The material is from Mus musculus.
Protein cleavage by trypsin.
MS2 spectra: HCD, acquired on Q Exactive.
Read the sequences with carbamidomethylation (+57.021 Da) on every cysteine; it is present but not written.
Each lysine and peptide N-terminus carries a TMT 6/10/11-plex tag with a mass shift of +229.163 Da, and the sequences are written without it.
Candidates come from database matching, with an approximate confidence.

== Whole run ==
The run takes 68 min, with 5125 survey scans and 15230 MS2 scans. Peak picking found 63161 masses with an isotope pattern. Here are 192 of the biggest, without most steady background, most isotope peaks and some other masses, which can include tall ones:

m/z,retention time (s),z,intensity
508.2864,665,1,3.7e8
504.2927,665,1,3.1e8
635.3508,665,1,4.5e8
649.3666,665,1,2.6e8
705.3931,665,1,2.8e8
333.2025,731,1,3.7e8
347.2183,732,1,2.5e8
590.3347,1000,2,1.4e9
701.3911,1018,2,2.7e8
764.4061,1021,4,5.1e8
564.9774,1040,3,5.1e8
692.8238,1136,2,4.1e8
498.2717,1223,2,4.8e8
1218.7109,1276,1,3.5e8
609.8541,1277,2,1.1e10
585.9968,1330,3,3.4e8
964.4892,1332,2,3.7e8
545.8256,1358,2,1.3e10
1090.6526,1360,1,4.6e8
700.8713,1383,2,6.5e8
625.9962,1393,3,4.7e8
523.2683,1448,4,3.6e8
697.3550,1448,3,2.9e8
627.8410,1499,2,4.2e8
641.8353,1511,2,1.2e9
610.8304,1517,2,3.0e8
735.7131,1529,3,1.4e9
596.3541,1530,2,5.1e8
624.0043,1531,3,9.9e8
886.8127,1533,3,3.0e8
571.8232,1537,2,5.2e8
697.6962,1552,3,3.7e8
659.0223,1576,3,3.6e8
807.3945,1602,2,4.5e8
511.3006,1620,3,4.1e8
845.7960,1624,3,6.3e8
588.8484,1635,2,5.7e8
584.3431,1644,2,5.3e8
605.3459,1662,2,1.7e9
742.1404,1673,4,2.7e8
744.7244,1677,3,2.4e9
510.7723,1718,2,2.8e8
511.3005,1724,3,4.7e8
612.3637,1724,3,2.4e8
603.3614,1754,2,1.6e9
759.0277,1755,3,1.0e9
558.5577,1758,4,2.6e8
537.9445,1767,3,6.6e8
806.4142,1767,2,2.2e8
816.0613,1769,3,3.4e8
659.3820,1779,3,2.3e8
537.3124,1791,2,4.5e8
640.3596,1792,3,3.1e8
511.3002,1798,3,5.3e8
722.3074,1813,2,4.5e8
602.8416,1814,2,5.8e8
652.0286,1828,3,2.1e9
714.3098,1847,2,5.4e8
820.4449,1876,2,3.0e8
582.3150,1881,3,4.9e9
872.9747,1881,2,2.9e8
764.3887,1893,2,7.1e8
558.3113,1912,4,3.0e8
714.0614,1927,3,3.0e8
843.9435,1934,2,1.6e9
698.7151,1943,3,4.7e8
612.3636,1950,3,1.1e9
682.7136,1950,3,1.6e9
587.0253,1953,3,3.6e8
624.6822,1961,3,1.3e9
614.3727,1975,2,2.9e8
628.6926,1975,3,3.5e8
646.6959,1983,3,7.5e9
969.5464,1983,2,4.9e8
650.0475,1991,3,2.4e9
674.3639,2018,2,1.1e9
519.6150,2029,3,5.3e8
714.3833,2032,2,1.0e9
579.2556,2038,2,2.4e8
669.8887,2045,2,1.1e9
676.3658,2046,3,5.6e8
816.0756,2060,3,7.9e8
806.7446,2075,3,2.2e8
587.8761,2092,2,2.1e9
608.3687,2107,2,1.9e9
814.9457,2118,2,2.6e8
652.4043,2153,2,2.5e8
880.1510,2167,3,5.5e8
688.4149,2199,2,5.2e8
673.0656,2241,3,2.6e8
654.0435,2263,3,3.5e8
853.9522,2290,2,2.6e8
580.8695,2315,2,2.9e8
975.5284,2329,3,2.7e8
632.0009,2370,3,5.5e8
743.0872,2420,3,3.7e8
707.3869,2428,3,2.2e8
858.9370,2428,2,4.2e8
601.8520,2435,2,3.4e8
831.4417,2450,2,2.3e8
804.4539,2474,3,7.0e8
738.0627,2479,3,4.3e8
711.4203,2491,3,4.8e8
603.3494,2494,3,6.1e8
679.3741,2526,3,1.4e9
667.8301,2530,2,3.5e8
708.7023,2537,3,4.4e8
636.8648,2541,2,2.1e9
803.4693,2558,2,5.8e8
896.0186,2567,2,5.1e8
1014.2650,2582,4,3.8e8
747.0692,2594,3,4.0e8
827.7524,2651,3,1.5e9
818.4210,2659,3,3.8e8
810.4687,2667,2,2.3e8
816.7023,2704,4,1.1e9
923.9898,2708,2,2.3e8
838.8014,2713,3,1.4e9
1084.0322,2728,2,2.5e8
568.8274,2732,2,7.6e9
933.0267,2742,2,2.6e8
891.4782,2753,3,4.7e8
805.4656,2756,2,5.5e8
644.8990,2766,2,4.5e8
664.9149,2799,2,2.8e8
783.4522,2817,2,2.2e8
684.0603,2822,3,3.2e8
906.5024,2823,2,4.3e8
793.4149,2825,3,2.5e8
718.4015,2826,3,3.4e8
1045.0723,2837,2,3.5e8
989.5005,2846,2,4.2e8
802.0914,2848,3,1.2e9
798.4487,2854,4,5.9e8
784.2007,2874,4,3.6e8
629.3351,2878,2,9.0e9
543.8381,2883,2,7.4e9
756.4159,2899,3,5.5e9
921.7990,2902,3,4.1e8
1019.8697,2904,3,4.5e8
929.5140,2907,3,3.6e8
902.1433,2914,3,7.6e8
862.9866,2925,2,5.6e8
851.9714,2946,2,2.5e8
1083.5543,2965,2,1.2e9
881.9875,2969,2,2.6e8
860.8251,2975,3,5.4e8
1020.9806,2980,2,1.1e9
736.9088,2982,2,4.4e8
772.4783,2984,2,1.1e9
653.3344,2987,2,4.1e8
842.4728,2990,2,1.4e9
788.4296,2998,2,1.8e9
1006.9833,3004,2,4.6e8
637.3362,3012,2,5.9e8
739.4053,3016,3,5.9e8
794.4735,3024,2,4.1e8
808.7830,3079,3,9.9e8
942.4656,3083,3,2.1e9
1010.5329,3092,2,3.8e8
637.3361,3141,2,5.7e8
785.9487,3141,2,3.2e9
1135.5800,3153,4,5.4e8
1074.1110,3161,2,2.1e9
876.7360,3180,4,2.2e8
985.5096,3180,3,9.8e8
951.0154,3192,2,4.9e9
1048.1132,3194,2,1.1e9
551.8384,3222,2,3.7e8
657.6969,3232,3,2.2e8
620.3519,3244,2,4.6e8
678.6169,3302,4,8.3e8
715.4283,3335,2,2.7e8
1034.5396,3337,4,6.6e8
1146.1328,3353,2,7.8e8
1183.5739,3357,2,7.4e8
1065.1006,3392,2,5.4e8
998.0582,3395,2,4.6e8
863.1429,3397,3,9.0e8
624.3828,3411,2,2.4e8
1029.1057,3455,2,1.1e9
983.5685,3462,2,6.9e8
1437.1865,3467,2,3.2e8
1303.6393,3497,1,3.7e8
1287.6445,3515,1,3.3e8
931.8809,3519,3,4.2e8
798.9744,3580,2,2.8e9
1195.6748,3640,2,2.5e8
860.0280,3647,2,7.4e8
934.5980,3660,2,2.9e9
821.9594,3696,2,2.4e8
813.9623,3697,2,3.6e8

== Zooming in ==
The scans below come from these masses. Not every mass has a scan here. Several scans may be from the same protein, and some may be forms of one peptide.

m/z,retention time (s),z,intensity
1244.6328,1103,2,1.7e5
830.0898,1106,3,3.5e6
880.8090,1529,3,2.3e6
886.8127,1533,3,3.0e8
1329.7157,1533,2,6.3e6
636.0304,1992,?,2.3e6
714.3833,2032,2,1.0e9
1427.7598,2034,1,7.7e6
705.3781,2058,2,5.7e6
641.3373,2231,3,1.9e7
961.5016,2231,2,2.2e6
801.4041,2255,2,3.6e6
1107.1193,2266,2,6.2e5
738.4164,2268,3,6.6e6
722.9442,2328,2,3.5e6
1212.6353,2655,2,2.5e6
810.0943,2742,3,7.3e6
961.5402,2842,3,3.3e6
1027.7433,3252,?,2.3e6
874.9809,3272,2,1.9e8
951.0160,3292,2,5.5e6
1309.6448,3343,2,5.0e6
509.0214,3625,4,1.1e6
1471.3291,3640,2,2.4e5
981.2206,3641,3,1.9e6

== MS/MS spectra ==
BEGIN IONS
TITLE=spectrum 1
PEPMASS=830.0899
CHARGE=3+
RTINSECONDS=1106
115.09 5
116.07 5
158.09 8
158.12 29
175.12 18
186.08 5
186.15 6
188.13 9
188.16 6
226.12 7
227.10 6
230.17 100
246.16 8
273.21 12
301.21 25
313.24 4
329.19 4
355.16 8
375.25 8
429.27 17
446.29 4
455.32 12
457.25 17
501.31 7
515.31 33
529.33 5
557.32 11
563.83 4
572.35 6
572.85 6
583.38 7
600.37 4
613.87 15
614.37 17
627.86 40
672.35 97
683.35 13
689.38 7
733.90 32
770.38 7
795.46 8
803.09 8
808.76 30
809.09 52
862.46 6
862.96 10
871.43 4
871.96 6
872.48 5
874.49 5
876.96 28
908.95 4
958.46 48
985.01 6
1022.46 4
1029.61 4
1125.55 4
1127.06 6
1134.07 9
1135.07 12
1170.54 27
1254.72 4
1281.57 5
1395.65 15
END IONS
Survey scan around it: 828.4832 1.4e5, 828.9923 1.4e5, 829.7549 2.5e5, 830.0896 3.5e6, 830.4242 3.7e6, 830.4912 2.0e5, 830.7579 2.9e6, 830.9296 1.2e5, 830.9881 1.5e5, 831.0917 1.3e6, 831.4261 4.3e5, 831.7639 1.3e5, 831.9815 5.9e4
Shortlist:
- AQQDKPQPDSTSPEQM(+15.99)AR [0.99]
From: PGC-1 and ERR-induced regulator in muscle protein 1 (Perm1, Q149B8)
Identified fragments:
* 175.12 = y1
* 246.16 = y2
* 1022.46 = y9
* 908.95 = y14 2+
* 301.21 = b1
* 429.27 = b2
* 557.32 = b3
* 672.35 = b4
* 1029.61 = b5
* 515.31 = b5 2+
* 563.83 = b6 2+
* 1254.72 = b7
* 627.86 = b7 2+
* 733.90 = b9 2+
* 158.09 = y1-NH3
* 329.19 = y3-CH4SO
* 457.25 = y4-CH4SO
* 683.35 = y6-CH4SO
* 770.38 = y7-CH4SO
* 871.43 = y8-CH4SO
* 958.46 = y9-CH4SO
* 1170.54 = y11-CH4SO
* 1395.65 = y13-CH4SO
* 876.96 = y14-CH4SO 2+
* 862.46 = b12-H2O 2+
* 862.96 = b12-NH3 2+
* 273.21 = a1
* 529.33 = a3
* 808.76 = precursor-CH4SO 3+
* 355.16 = int PEQ
* 583.38 = int KPQ
* 230.17 = whole tag
* 809.09 = precursor-CH4SO 3+ isotope

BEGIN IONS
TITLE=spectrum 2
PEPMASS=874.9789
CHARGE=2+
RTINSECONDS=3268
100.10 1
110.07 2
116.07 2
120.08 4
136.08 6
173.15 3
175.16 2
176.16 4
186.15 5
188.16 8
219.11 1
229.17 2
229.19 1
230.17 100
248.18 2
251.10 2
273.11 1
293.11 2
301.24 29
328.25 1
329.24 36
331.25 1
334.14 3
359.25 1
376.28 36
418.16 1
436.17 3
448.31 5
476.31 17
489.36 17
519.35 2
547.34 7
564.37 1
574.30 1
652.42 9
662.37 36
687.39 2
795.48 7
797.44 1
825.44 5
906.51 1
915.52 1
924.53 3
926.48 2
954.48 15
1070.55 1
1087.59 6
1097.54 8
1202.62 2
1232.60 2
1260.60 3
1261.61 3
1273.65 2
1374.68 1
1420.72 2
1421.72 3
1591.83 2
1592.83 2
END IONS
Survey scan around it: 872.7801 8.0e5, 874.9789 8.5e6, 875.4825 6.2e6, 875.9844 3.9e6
Shortlist:
- VFADYEE(+14.02)YIK [0.90]
From: Glycogen phosphorylase, muscle form (Pygm, Q9WUB3)
Identified fragments:
* 376.28 = y1
* 489.36 = y2
* 652.42 = y3
* 795.48 = y4
* 924.53 = y5
* 1087.59 = y6
* 1202.62 = y7
* 1273.65 = y8
* 1420.72 = y9
* 329.24 = b1
* 476.31 = b2
* 547.34 = b3
* 662.37 = b4
* 825.44 = b5
* 954.48 = b6
* 1097.54 = b7
* 1260.60 = b8
* 359.25 = y1-NH3
* 906.51 = y5-H2O
* 301.24 = a1
* 448.31 = a2
* 519.35 = a3
* 797.44 = a5
* 926.48 = a6
* 1232.60 = a8
* 219.11 = int FA
* 273.11 = int EE(+14.02)
* 293.11 = int YE
* 334.14 = int FAD
* 418.16 = int YEE(+14.02)-H2O
* 436.17 = int YEE(+14.02)
* 120.08 = imm F
* 136.08 = imm Y
* 230.17 = whole tag
* 1261.61 = b8 isotope
* 1421.72 = y9 isotope

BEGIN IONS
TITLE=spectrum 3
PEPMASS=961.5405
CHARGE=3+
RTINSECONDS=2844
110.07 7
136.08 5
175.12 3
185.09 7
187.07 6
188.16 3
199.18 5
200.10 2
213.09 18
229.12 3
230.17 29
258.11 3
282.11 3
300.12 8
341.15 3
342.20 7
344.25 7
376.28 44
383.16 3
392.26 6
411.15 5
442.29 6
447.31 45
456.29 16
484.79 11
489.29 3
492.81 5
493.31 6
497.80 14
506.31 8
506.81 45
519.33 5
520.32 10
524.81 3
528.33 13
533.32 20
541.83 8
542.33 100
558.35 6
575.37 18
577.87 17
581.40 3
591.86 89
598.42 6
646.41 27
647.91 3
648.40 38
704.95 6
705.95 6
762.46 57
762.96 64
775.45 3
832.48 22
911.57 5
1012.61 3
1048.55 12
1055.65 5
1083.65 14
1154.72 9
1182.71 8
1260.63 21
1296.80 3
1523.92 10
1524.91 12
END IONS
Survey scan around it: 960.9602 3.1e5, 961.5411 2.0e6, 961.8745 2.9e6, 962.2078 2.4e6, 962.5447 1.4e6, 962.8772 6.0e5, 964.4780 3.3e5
Shortlist:
- RLVGQGATAVLLDVPDSEGEAQAK [0.99]
From: 3-hydroxyacyl-CoA dehydrogenase type-2 (Hsd17b10, A2AFQ2)
Identified fragments:
* 376.28 = y1
* 447.31 = y2
* 575.37 = y3
* 646.41 = y4
* 775.45 = y5
* 832.48 = y6
* 1048.55 = y8
* 1260.63 = y10
* 598.42 = b3
* 392.26 = b5 2+
* 911.57 = b7
* 456.29 = b7 2+
* 1012.61 = b8
* 506.81 = b8 2+
* 1083.65 = b9
* 542.33 = b9 2+
* 1182.71 = b10
* 591.86 = b10 2+
* 648.40 = b11 2+
* 704.95 = b12 2+
* 1523.92 = b13
* 762.46 = b13 2+
* 558.35 = y3-NH3
* 581.40 = b3-NH3
* 497.80 = b8-H2O 2+
* 533.32 = b9-H2O 2+
* 1055.65 = a9
* 1154.72 = a10
* 185.09 = int PD-CO
* 187.07 = int EG
* 200.10 = int AQ
* 213.09 = int PD
* 229.12 = int LD
* 258.11 = int GEA
* 282.11 = int PDS-H2O
* 300.12 = int PDS
* 342.20 = int LLD
* 230.17 = whole tag
* 762.96 = b13 2+ isotope
* 1524.91 = b13 isotope

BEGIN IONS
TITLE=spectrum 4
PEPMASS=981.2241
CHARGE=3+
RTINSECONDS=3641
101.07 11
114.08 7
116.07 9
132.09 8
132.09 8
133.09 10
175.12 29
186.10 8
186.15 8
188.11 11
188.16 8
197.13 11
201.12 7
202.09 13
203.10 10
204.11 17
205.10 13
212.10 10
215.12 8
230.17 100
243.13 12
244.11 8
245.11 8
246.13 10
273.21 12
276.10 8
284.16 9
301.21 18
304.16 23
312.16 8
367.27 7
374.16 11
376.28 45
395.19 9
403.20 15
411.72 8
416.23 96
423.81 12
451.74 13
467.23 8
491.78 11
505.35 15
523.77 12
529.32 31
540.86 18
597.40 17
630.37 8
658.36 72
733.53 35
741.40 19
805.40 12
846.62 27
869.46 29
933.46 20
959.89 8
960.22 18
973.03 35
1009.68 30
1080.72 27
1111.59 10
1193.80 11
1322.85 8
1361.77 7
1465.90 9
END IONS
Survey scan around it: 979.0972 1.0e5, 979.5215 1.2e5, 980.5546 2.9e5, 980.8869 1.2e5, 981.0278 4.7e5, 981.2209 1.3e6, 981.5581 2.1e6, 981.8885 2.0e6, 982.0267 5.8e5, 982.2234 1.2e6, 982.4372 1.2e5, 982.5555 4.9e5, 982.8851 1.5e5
Shortlist:
- SDLEMQIESLNEELAYLKK at M+1 [0.85]
From: Keratin, type I cytoskeletal 10 (Krt10, P02535) (or a close relative), a common contaminant
Identified fragments:
* 376.28 = y1
* 733.53 = y2
* 367.27 = y2 2+
* 846.62 = y3
* 423.81 = y3 2+
* 1009.68 = y4
* 505.35 = y4 2+
* 1080.72 = y5
* 540.86 = y5 2+
* 1193.80 = y6
* 597.40 = y6 2+
* 1322.85 = y7
* 805.40 = b5
* 933.46 = b6
* 101.07 = imm Q
* 230.17 = whole tag

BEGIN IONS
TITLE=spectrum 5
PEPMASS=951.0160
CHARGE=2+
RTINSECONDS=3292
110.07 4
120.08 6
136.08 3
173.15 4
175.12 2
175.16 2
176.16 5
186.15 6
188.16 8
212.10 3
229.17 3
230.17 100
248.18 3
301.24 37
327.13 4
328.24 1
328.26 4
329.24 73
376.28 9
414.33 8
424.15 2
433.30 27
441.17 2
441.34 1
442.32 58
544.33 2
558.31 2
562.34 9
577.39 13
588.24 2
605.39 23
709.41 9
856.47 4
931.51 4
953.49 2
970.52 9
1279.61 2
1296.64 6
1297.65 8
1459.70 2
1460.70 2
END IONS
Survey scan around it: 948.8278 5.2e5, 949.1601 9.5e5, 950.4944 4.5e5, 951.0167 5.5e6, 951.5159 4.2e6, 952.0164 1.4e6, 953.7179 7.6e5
Shortlist:
- VLYPNDNFFEGK [0.99]
From: Glycogen phosphorylase, muscle form (Pygm, Q9WUB3) (or a close relative)
Identified fragments:
* 376.28 = y1
* 433.30 = y2
* 562.34 = y3
* 709.41 = y4
* 856.47 = y5
* 970.52 = y6
* 1296.64 = y9
* 1459.70 = y10
* 329.24 = b1
* 442.32 = b2
* 605.39 = b3
* 931.51 = b6
* 544.33 = y3-H2O
* 953.49 = y6-NH3
* 1279.61 = y9-NH3
* 301.24 = a1
* 414.33 = a2
* 577.39 = a3
* 212.10 = int PN
* 327.13 = int PND
* 441.17 = int PNDN
* 588.24 = int PNDNF
* 120.08 = imm F
* 136.08 = imm Y
* 230.17 = whole tag
* 1297.65 = y9 isotope
* 1460.70 = y10 isotope

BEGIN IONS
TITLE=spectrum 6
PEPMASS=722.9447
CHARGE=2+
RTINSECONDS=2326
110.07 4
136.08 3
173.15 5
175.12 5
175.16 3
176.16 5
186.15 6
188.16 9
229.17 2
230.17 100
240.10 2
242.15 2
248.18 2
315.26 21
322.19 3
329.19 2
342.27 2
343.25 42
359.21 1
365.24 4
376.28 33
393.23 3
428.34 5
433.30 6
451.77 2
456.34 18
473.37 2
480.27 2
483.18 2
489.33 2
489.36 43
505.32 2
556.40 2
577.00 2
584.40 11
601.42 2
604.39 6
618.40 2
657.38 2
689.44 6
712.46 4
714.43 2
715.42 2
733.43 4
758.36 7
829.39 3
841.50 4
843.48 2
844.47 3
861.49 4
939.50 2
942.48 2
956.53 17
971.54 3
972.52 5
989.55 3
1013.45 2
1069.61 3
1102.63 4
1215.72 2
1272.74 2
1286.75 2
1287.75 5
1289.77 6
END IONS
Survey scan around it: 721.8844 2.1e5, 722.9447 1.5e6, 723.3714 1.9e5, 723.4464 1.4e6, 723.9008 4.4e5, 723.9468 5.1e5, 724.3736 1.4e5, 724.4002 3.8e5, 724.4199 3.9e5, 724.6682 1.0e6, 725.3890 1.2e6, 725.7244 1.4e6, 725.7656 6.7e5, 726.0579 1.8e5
Shortlist:
- LIQQEDIK [0.99]
From: L-2-hydroxyglutarate dehydrogenase, mitochondrial (L2hgdh, Q91YP0)
Identified fragments:
* 376.28 = y1
* 489.36 = y2
* 604.39 = y3
* 733.43 = y4
* 861.49 = y5
* 989.55 = y6
* 1102.63 = y7
* 343.25 = b1
* 456.34 = b2
* 584.40 = b3
* 712.46 = b4
* 841.50 = b5
* 956.53 = b6
* 1069.61 = b7
* 715.42 = y4-H2O
* 843.48 = y5-H2O
* 844.47 = y5-NH3
* 971.54 = y6-H2O
* 972.52 = y6-NH3
* 939.50 = b6-NH3
* 315.26 = a1
* 428.34 = a2
* 556.40 = a3
* 714.43 = precursor-NH3 2+
* 242.15 = int IQ
* 230.17 = whole tag
Apparently also in the isolation window: YSYDALEK/2 at m/z 723.90, with b2 480.27, y2 505.32, y3 618.40, y4 689.44, b4 758.36, b5 829.39, b6 942.48

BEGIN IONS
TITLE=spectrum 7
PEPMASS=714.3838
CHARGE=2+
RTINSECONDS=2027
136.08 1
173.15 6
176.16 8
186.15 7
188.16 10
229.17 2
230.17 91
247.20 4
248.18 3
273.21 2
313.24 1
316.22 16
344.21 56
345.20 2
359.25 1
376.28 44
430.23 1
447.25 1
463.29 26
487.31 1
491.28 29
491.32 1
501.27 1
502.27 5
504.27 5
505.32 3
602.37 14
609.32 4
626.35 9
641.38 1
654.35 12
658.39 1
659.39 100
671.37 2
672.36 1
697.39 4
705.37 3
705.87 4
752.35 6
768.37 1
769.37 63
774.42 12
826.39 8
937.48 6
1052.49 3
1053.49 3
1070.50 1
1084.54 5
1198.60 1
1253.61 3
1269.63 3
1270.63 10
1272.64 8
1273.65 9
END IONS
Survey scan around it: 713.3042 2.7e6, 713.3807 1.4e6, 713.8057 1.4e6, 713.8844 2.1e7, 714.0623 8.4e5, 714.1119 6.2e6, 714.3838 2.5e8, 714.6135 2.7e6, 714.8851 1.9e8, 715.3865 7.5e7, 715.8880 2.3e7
Shortlist:
- NFYDGPEK [0.99]
From: NADH dehydrogenase [ubiquinone] 1 beta subcomplex subunit 5, mitochondrial (Ndufb5, Q9CQH3)
Identified fragments:
* 376.28 = y1
* 505.32 = y2
* 602.37 = y3
* 659.39 = y4
* 774.42 = y5
* 937.48 = y6
* 344.21 = b1
* 491.28 = b2
* 654.35 = b3
* 769.37 = b4
* 826.39 = b5
* 1052.49 = b7
* 359.25 = y1-NH3
* 487.31 = y2-H2O
* 641.38 = y4-H2O
* 752.35 = b4-NH3
* 316.22 = a1
* 463.29 = a2
* 626.35 = a3
* 705.37 = precursor-H2O 2+
* 705.87 = precursor-NH3 2+
* 136.08 = imm Y
* 230.17 = whole tag
* 1053.49 = b7 isotope

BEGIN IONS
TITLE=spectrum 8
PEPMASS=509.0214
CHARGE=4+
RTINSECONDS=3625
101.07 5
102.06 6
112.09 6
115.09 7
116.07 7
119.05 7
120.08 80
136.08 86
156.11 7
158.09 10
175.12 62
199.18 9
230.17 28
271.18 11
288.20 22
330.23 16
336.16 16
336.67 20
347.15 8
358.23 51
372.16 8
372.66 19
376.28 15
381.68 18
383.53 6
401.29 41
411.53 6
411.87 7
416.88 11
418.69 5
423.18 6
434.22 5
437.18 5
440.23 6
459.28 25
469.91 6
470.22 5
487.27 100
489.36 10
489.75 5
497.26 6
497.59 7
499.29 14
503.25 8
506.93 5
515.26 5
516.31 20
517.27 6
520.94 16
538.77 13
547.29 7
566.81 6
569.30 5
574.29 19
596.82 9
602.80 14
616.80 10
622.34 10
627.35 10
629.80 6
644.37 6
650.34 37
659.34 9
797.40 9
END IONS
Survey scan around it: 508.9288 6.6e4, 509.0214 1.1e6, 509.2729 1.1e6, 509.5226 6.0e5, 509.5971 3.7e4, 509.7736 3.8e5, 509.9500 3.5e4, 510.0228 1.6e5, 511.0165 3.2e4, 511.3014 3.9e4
Shortlist: unknown

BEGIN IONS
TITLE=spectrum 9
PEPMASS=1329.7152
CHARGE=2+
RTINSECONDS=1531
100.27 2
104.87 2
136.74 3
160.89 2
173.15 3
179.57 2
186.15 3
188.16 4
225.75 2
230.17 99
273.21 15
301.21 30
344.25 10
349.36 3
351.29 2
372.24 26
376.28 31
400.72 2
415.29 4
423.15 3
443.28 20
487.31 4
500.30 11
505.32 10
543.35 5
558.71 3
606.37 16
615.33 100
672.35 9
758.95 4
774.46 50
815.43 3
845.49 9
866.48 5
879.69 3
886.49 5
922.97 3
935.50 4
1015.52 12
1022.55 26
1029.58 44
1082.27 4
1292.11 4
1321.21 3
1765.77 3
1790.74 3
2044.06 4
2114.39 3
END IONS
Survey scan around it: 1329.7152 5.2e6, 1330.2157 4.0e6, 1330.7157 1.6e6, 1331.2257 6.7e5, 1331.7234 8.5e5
Shortlist:
- AAAGDGPSASEKEPSAPATEK [0.99]
From: Myosin light chain kinase 2, skeletal/cardiac muscle (Mylk2, Q8VCR8)
Identified fragments:
* 376.28 = y1
* 505.32 = y2
* 606.37 = y3
* 774.46 = y5
* 845.49 = y6
* 1029.58 = y8
* 866.48 = y12 2+
* 1022.55 = y16 2+
* 301.21 = b1
* 372.24 = b2
* 443.28 = b3
* 500.30 = b4
* 615.33 = b5
* 672.35 = b6
* 815.43 = b13 2+
* 487.31 = y2-H2O
* 273.21 = a1
* 344.25 = a2
* 415.29 = a3
* 1321.21 = precursor-NH3 2+
* 230.17 = whole tag

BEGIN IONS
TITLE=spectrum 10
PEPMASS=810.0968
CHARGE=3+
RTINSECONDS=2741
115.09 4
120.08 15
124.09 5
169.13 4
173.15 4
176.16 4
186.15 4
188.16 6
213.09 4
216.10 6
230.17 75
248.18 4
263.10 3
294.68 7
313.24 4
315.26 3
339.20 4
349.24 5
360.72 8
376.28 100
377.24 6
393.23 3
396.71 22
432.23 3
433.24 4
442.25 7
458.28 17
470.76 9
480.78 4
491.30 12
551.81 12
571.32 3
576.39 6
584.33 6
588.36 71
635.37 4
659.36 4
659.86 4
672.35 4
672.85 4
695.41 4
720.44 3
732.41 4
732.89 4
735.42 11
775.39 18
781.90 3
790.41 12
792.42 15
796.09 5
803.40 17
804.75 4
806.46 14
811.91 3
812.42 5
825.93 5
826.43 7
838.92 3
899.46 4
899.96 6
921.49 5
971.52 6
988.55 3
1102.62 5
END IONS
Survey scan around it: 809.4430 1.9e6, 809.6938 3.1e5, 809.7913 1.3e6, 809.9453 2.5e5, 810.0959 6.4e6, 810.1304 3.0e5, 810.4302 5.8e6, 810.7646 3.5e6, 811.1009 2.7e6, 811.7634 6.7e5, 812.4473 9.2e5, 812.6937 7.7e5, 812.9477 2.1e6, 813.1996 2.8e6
Shortlist:
- FGSRDPVRTN(+0.98)FDAFPDK [0.90]
From: Glycogen phosphorylase, muscle form (Pygm, Q9WUB3)
Identified fragments:
* 376.28 = y1
* 491.30 = y2
* 588.36 = y3
* 294.68 = y3 2+
* 735.42 = y4
* 806.46 = y5
* 921.49 = y6
* 377.24 = b1
* 339.20 = b4 2+
* 792.42 = b5
* 396.71 = b5 2+
* 988.55 = b7
* 811.91 = b12 2+
* 775.39 = b5-NH3
* 971.52 = b7-NH3
* 672.35 = b10-NH3 2+
* 803.40 = b12-NH3 2+
* 838.92 = b13-NH3 2+
* 349.24 = a1
* 213.09 = int DP
* 263.10 = int N(+0.98)F
* 120.08 = imm F
* 230.17 = whole tag
* 672.85 = b10-NH3 2+ isotope
* 812.42 = b12 2+ isotope

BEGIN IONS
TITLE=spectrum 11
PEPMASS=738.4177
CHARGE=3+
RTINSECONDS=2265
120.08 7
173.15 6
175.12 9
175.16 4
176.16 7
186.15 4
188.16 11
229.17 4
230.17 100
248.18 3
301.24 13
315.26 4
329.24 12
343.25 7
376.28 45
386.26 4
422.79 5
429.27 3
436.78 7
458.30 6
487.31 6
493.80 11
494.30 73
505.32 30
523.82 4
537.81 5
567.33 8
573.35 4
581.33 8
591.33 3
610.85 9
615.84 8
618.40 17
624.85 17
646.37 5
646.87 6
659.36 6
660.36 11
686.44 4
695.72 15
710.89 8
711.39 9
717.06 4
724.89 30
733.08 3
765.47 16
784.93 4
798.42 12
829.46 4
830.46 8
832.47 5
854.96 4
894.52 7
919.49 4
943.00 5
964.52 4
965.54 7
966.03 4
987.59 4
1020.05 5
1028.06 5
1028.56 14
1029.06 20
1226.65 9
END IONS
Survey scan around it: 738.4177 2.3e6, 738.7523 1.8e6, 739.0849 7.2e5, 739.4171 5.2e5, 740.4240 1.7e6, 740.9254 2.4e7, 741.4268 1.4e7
Shortlist:
- VGKEDSSSAEFLEK [0.99]
From: Sorting nexin-1 (Snx1, Q9WV80)
Identified fragments:
* 376.28 = y1
* 505.32 = y2
* 618.40 = y3
* 765.47 = y4
* 894.52 = y5
* 965.54 = y6
* 1226.65 = y9
* 943.00 = y13 2+
* 329.24 = b1
* 386.26 = b2
* 436.78 = b4 2+
* 987.59 = b5
* 494.30 = b5 2+
* 537.81 = b6 2+
* 581.33 = b7 2+
* 624.85 = b8 2+
* 660.36 = b9 2+
* 724.89 = b10 2+
* 798.42 = b11 2+
* 854.96 = b12 2+
* 919.49 = b13 2+
* 487.31 = y2-H2O
* 615.84 = b8-H2O 2+
* 301.24 = a1
* 659.36 = int GKED
* 120.08 = imm F
* 230.17 = whole tag

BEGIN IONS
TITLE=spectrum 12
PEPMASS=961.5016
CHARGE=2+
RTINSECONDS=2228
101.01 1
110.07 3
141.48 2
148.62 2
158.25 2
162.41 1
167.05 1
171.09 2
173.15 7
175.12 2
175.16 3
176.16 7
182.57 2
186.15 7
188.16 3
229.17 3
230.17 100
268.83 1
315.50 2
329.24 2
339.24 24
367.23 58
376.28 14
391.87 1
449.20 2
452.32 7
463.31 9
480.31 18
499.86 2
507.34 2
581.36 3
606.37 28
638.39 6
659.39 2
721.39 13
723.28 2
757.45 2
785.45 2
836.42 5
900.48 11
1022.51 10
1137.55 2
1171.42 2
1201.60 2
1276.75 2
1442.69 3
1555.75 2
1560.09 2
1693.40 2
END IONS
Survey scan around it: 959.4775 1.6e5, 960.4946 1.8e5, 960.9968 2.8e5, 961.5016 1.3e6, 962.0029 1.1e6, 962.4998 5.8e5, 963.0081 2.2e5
Shortlist:
- HITGFDSVDDE(+14.02)SK [0.90]
From: AMP deaminase 1 (Ampd1, Q3V1D3)
Identified fragments:
* 376.28 = y1
* 463.31 = y2
* 606.37 = y3
* 721.39 = y4
* 836.42 = y5
* 1022.51 = y7
* 1137.55 = y8
* 1442.69 = y11
* 367.23 = b1
* 480.31 = b2
* 581.36 = b3
* 638.39 = b4
* 785.45 = b5
* 900.48 = b6
* 1201.60 = b9
* 339.24 = a1
* 452.32 = a2
* 757.45 = a5
* 449.20 = int FDSV
* 110.07 = imm H
* 230.17 = whole tag

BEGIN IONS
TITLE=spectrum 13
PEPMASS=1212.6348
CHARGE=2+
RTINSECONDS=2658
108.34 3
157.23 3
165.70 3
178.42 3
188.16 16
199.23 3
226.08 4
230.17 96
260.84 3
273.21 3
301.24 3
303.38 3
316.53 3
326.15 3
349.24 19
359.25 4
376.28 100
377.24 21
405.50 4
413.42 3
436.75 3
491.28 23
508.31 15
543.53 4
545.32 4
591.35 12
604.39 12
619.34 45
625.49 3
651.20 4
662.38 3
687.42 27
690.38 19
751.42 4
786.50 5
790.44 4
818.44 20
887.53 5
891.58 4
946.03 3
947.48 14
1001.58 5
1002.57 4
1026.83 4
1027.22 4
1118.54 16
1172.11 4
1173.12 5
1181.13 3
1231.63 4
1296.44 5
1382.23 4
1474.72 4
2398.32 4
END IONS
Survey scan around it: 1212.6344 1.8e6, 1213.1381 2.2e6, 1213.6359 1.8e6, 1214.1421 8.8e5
Shortlist:
- FNQAQEGNIQNTVM(+15.99)LDK [0.99]
From: Signal transducer and activator of transcription 1 (Stat1, P42225)
Identified fragments:
* 376.28 = y1
* 604.39 = y3
* 751.42 = y4
* 377.24 = b1
* 491.28 = b2
* 619.34 = b3
* 690.38 = b4
* 818.44 = b5
* 947.48 = b6
* 1118.54 = b8
* 1231.63 = b9
* 359.25 = y1-NH3
* 687.42 = y4-CH4SO
* 786.50 = y5-CH4SO
* 1001.58 = y7-CH4SO
* 349.24 = a1
* 591.35 = a3
* 662.38 = a4
* 790.44 = a5
* 230.17 = whole tag

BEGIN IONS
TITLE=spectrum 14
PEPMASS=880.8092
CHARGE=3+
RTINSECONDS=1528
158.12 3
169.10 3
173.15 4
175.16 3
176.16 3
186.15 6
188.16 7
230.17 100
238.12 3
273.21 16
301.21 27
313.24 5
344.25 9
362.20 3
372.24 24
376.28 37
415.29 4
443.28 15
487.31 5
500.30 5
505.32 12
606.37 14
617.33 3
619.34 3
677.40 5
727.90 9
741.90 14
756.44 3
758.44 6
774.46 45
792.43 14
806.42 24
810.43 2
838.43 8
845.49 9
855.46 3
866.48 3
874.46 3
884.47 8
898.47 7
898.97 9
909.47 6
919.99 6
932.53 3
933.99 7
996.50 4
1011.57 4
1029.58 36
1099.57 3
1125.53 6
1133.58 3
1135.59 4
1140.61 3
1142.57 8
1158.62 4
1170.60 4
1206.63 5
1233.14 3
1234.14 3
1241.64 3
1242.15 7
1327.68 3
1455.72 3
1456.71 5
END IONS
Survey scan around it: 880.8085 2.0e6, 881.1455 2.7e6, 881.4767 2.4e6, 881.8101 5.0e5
Relative to scan 9, this peptide measures about 18.01 Da lighter. Recurring here: that scan's b4, y1, y2, y3, y5, y6, y8 and y12 2+. Shifted by that mass, divided by the ion's charge: that scan's b13 2+ to 806.42.
Shortlist:
- AAAGD(-18.01)GPSASEKEPSAPATEK [0.75]
- AAAGDGPS(-18.01)ASEKEPSAPATEK [0.10]
From: Myosin light chain kinase 2, skeletal/cardiac muscle (Mylk2, Q8VCR8)
Identified fragments for the first candidate:
* 376.28 = y1
* 505.32 = y2
* 606.37 = y3
* 677.40 = y4
* 774.46 = y5
* 845.49 = y6
* 932.53 = y7
* 1029.58 = y8
* 1158.62 = y9
* 758.44 = y10 2+
* 866.48 = y12 2+
* 1099.57 = y18 2+
* 1170.60 = y20 2+
* 301.21 = b1
* 372.24 = b2
* 443.28 = b3
* 500.30 = b4
* 838.43 = b8
* 909.47 = b9
* 996.50 = b10
* 1125.53 = b11
* 741.90 = b12 2+
* 806.42 = b13 2+
* 898.47 = b15 2+
* 933.99 = b16 2+
* 487.31 = y2-H2O
* 756.44 = y5-H2O
* 1011.57 = y8-H2O
* 1140.61 = y9-H2O
* 273.21 = a1
* 344.25 = a2
* 415.29 = a3
* 810.43 = a8
* 169.10 = int AP
* 230.17 = whole tag
* 898.97 = b15 2+ isotope

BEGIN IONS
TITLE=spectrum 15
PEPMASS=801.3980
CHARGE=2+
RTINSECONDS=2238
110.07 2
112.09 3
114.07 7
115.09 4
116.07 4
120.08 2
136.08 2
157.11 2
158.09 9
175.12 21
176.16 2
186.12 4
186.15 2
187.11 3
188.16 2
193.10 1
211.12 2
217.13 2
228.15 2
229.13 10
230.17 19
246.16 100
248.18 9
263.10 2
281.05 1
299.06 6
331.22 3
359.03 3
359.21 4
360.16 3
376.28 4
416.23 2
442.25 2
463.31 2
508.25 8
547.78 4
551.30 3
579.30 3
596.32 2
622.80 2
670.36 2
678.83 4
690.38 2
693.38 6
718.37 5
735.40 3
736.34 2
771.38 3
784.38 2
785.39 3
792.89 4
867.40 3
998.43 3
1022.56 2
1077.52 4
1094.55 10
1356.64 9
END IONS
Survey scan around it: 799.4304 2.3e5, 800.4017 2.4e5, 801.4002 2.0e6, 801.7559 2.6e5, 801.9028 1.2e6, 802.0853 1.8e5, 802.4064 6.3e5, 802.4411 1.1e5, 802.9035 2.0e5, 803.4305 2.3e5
Shortlist:
- EGYRPFDFDAR [0.99]
From: L-2-hydroxyglutarate dehydrogenase, mitochondrial (L2hgdh, Q91YP0)
Identified fragments:
* 175.12 = y1
* 246.16 = y2
* 508.25 = y4
* 867.40 = y7
* 359.21 = b1
* 416.23 = b2
* 579.30 = b3
* 735.40 = b4
* 1094.55 = b7
* 547.78 = b7 2+
* 1356.64 = b9
* 678.83 = b9 2+
* 157.11 = y1-H2O
* 158.09 = y1-NH3
* 228.15 = y2-H2O
* 229.13 = y2-NH3
* 718.37 = b4-NH3
* 1077.52 = b7-NH3
* 331.22 = a1
* 551.30 = a3
* 792.89 = precursor-NH3 2+
* 263.10 = int FD
* 360.16 = int PFD
* 112.09 = imm R-NH3
* 120.08 = imm F
* 136.08 = imm Y
* 230.17 = whole tag

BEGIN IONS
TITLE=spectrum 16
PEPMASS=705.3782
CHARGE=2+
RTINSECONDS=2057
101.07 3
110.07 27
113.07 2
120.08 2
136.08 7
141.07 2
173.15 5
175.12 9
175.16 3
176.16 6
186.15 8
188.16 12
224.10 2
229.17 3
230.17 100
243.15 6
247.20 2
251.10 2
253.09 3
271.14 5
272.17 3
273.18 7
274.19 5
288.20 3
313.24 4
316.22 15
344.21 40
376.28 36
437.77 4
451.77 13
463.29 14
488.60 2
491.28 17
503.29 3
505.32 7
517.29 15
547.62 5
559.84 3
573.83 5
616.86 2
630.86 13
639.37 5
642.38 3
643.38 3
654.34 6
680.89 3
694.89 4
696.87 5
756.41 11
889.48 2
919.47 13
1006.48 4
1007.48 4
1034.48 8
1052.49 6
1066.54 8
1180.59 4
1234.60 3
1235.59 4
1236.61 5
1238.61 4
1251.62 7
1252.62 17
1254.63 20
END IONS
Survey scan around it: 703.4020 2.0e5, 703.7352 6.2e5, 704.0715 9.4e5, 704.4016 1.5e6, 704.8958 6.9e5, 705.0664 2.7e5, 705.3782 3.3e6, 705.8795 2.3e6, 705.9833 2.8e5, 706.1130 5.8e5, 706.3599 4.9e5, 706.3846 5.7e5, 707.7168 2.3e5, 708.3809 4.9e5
Relative to scan 7, the neutral mass is about 18.01 Da lighter. The peaks in common include scan 7's b1, b2, b3, y1 and y2. Moved by the same mass: scan 7's b7 to 1034.48, y5 to 756.41, y6 to 919.47.
Shortlist:
- NFYD(-18.01)GPEK [0.85]
From: NADH dehydrogenase [ubiquinone] 1 beta subcomplex subunit 5, mitochondrial (Ndufb5, Q9CQH3)
Identified fragments:
* 376.28 = y1
* 505.32 = y2
* 756.41 = y5
* 919.47 = y6
* 1066.54 = y7
* 344.21 = b1
* 491.28 = b2
* 654.34 = b3
* 1034.48 = b7
* 316.22 = a1
* 463.29 = a2
* 1006.48 = a7
* 696.87 = precursor-NH3 2+
* 120.08 = imm F
* 136.08 = imm Y
* 230.17 = whole tag
* 1007.48 = a7 isotope

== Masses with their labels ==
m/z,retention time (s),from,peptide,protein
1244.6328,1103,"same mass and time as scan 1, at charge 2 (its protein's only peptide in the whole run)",AQQDKPQPDSTSPEQM(+15.99)AR,Perm1 (rests on one peptide)
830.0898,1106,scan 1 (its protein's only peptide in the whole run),AQQDKPQPDSTSPEQM(+15.99)AR,Perm1 (rests on one peptide)
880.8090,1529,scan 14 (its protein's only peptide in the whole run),AAAGD(-18.01)GPSASEKEPSAPATEK (site uncertain),Mylk2 (rests on one peptide)
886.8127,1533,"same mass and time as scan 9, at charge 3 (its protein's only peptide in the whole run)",AAAGDGPSASEKEPSAPATEK,Mylk2 (rests on one peptide)
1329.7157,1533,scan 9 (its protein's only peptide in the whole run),AAAGDGPSASEKEPSAPATEK,Mylk2 (rests on one peptide)
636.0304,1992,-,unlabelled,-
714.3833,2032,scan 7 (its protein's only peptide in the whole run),NFYDGPEK,Ndufb5 (rests on one peptide)
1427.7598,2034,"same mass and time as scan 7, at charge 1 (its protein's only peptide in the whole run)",NFYDGPEK,Ndufb5 (rests on one peptide)
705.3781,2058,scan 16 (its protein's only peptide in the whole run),NFYD(-18.01)GPEK,Ndufb5 (rests on one peptide)
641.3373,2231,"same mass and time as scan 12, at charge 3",HITGFDSVDDE(+14.02)SK,Ampd1
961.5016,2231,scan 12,HITGFDSVDDE(+14.02)SK,Ampd1
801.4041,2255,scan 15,EGYRPFDFDAR,L2hgdh
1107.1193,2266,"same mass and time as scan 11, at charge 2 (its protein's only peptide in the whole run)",VGKEDSSSAEFLEK,Snx1 (rests on one peptide)
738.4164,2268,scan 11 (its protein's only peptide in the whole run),VGKEDSSSAEFLEK,Snx1 (rests on one peptide)
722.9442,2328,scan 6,LIQQEDIK,L2hgdh
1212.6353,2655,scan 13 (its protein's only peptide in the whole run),FNQAQEGNIQNTVM(+15.99)LDK,Stat1 (rests on one peptide)
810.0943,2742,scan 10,FGSRDPVRTN(+0.98)FDAFPDK,Pygm
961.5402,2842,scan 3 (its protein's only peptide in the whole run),RLVGQGATAVLLDVPDSEGEAQAK,Hsd17b10 (rests on one peptide)
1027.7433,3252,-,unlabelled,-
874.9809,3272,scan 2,VFADYEE(+14.02)YIK,Pygm
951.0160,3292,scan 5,VLYPNDNFFEGK,Pygm (or a close relative)
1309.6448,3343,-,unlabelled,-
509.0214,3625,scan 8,unlabelled,-
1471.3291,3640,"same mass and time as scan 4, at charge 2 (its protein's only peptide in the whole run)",SDLEMQIESLNEELAYLKK at M+1,"Krt10 (or a close relative), a contaminant (rests on one peptide)"
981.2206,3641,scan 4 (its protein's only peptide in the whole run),SDLEMQIESLNEELAYLKK at M+1,"Krt10 (or a close relative), a contaminant (rests on one peptide)"

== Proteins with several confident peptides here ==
- Scans 2, 5 and 10: 3 peptides of Glycogen phosphorylase, muscle form (Pygm, Q9WUB3). These scans cover residues 279-290, 317-333 and 774-783 of its 842 residues. 1 of the peptides could also come from a close relative.
- Scans 6 and 15: 2 peptides of L-2-hydroxyglutarate dehydrogenase, mitochondrial (L2hgdh, Q91YP0). These scans cover residues 167-174 and 337-347 of its 464 residues.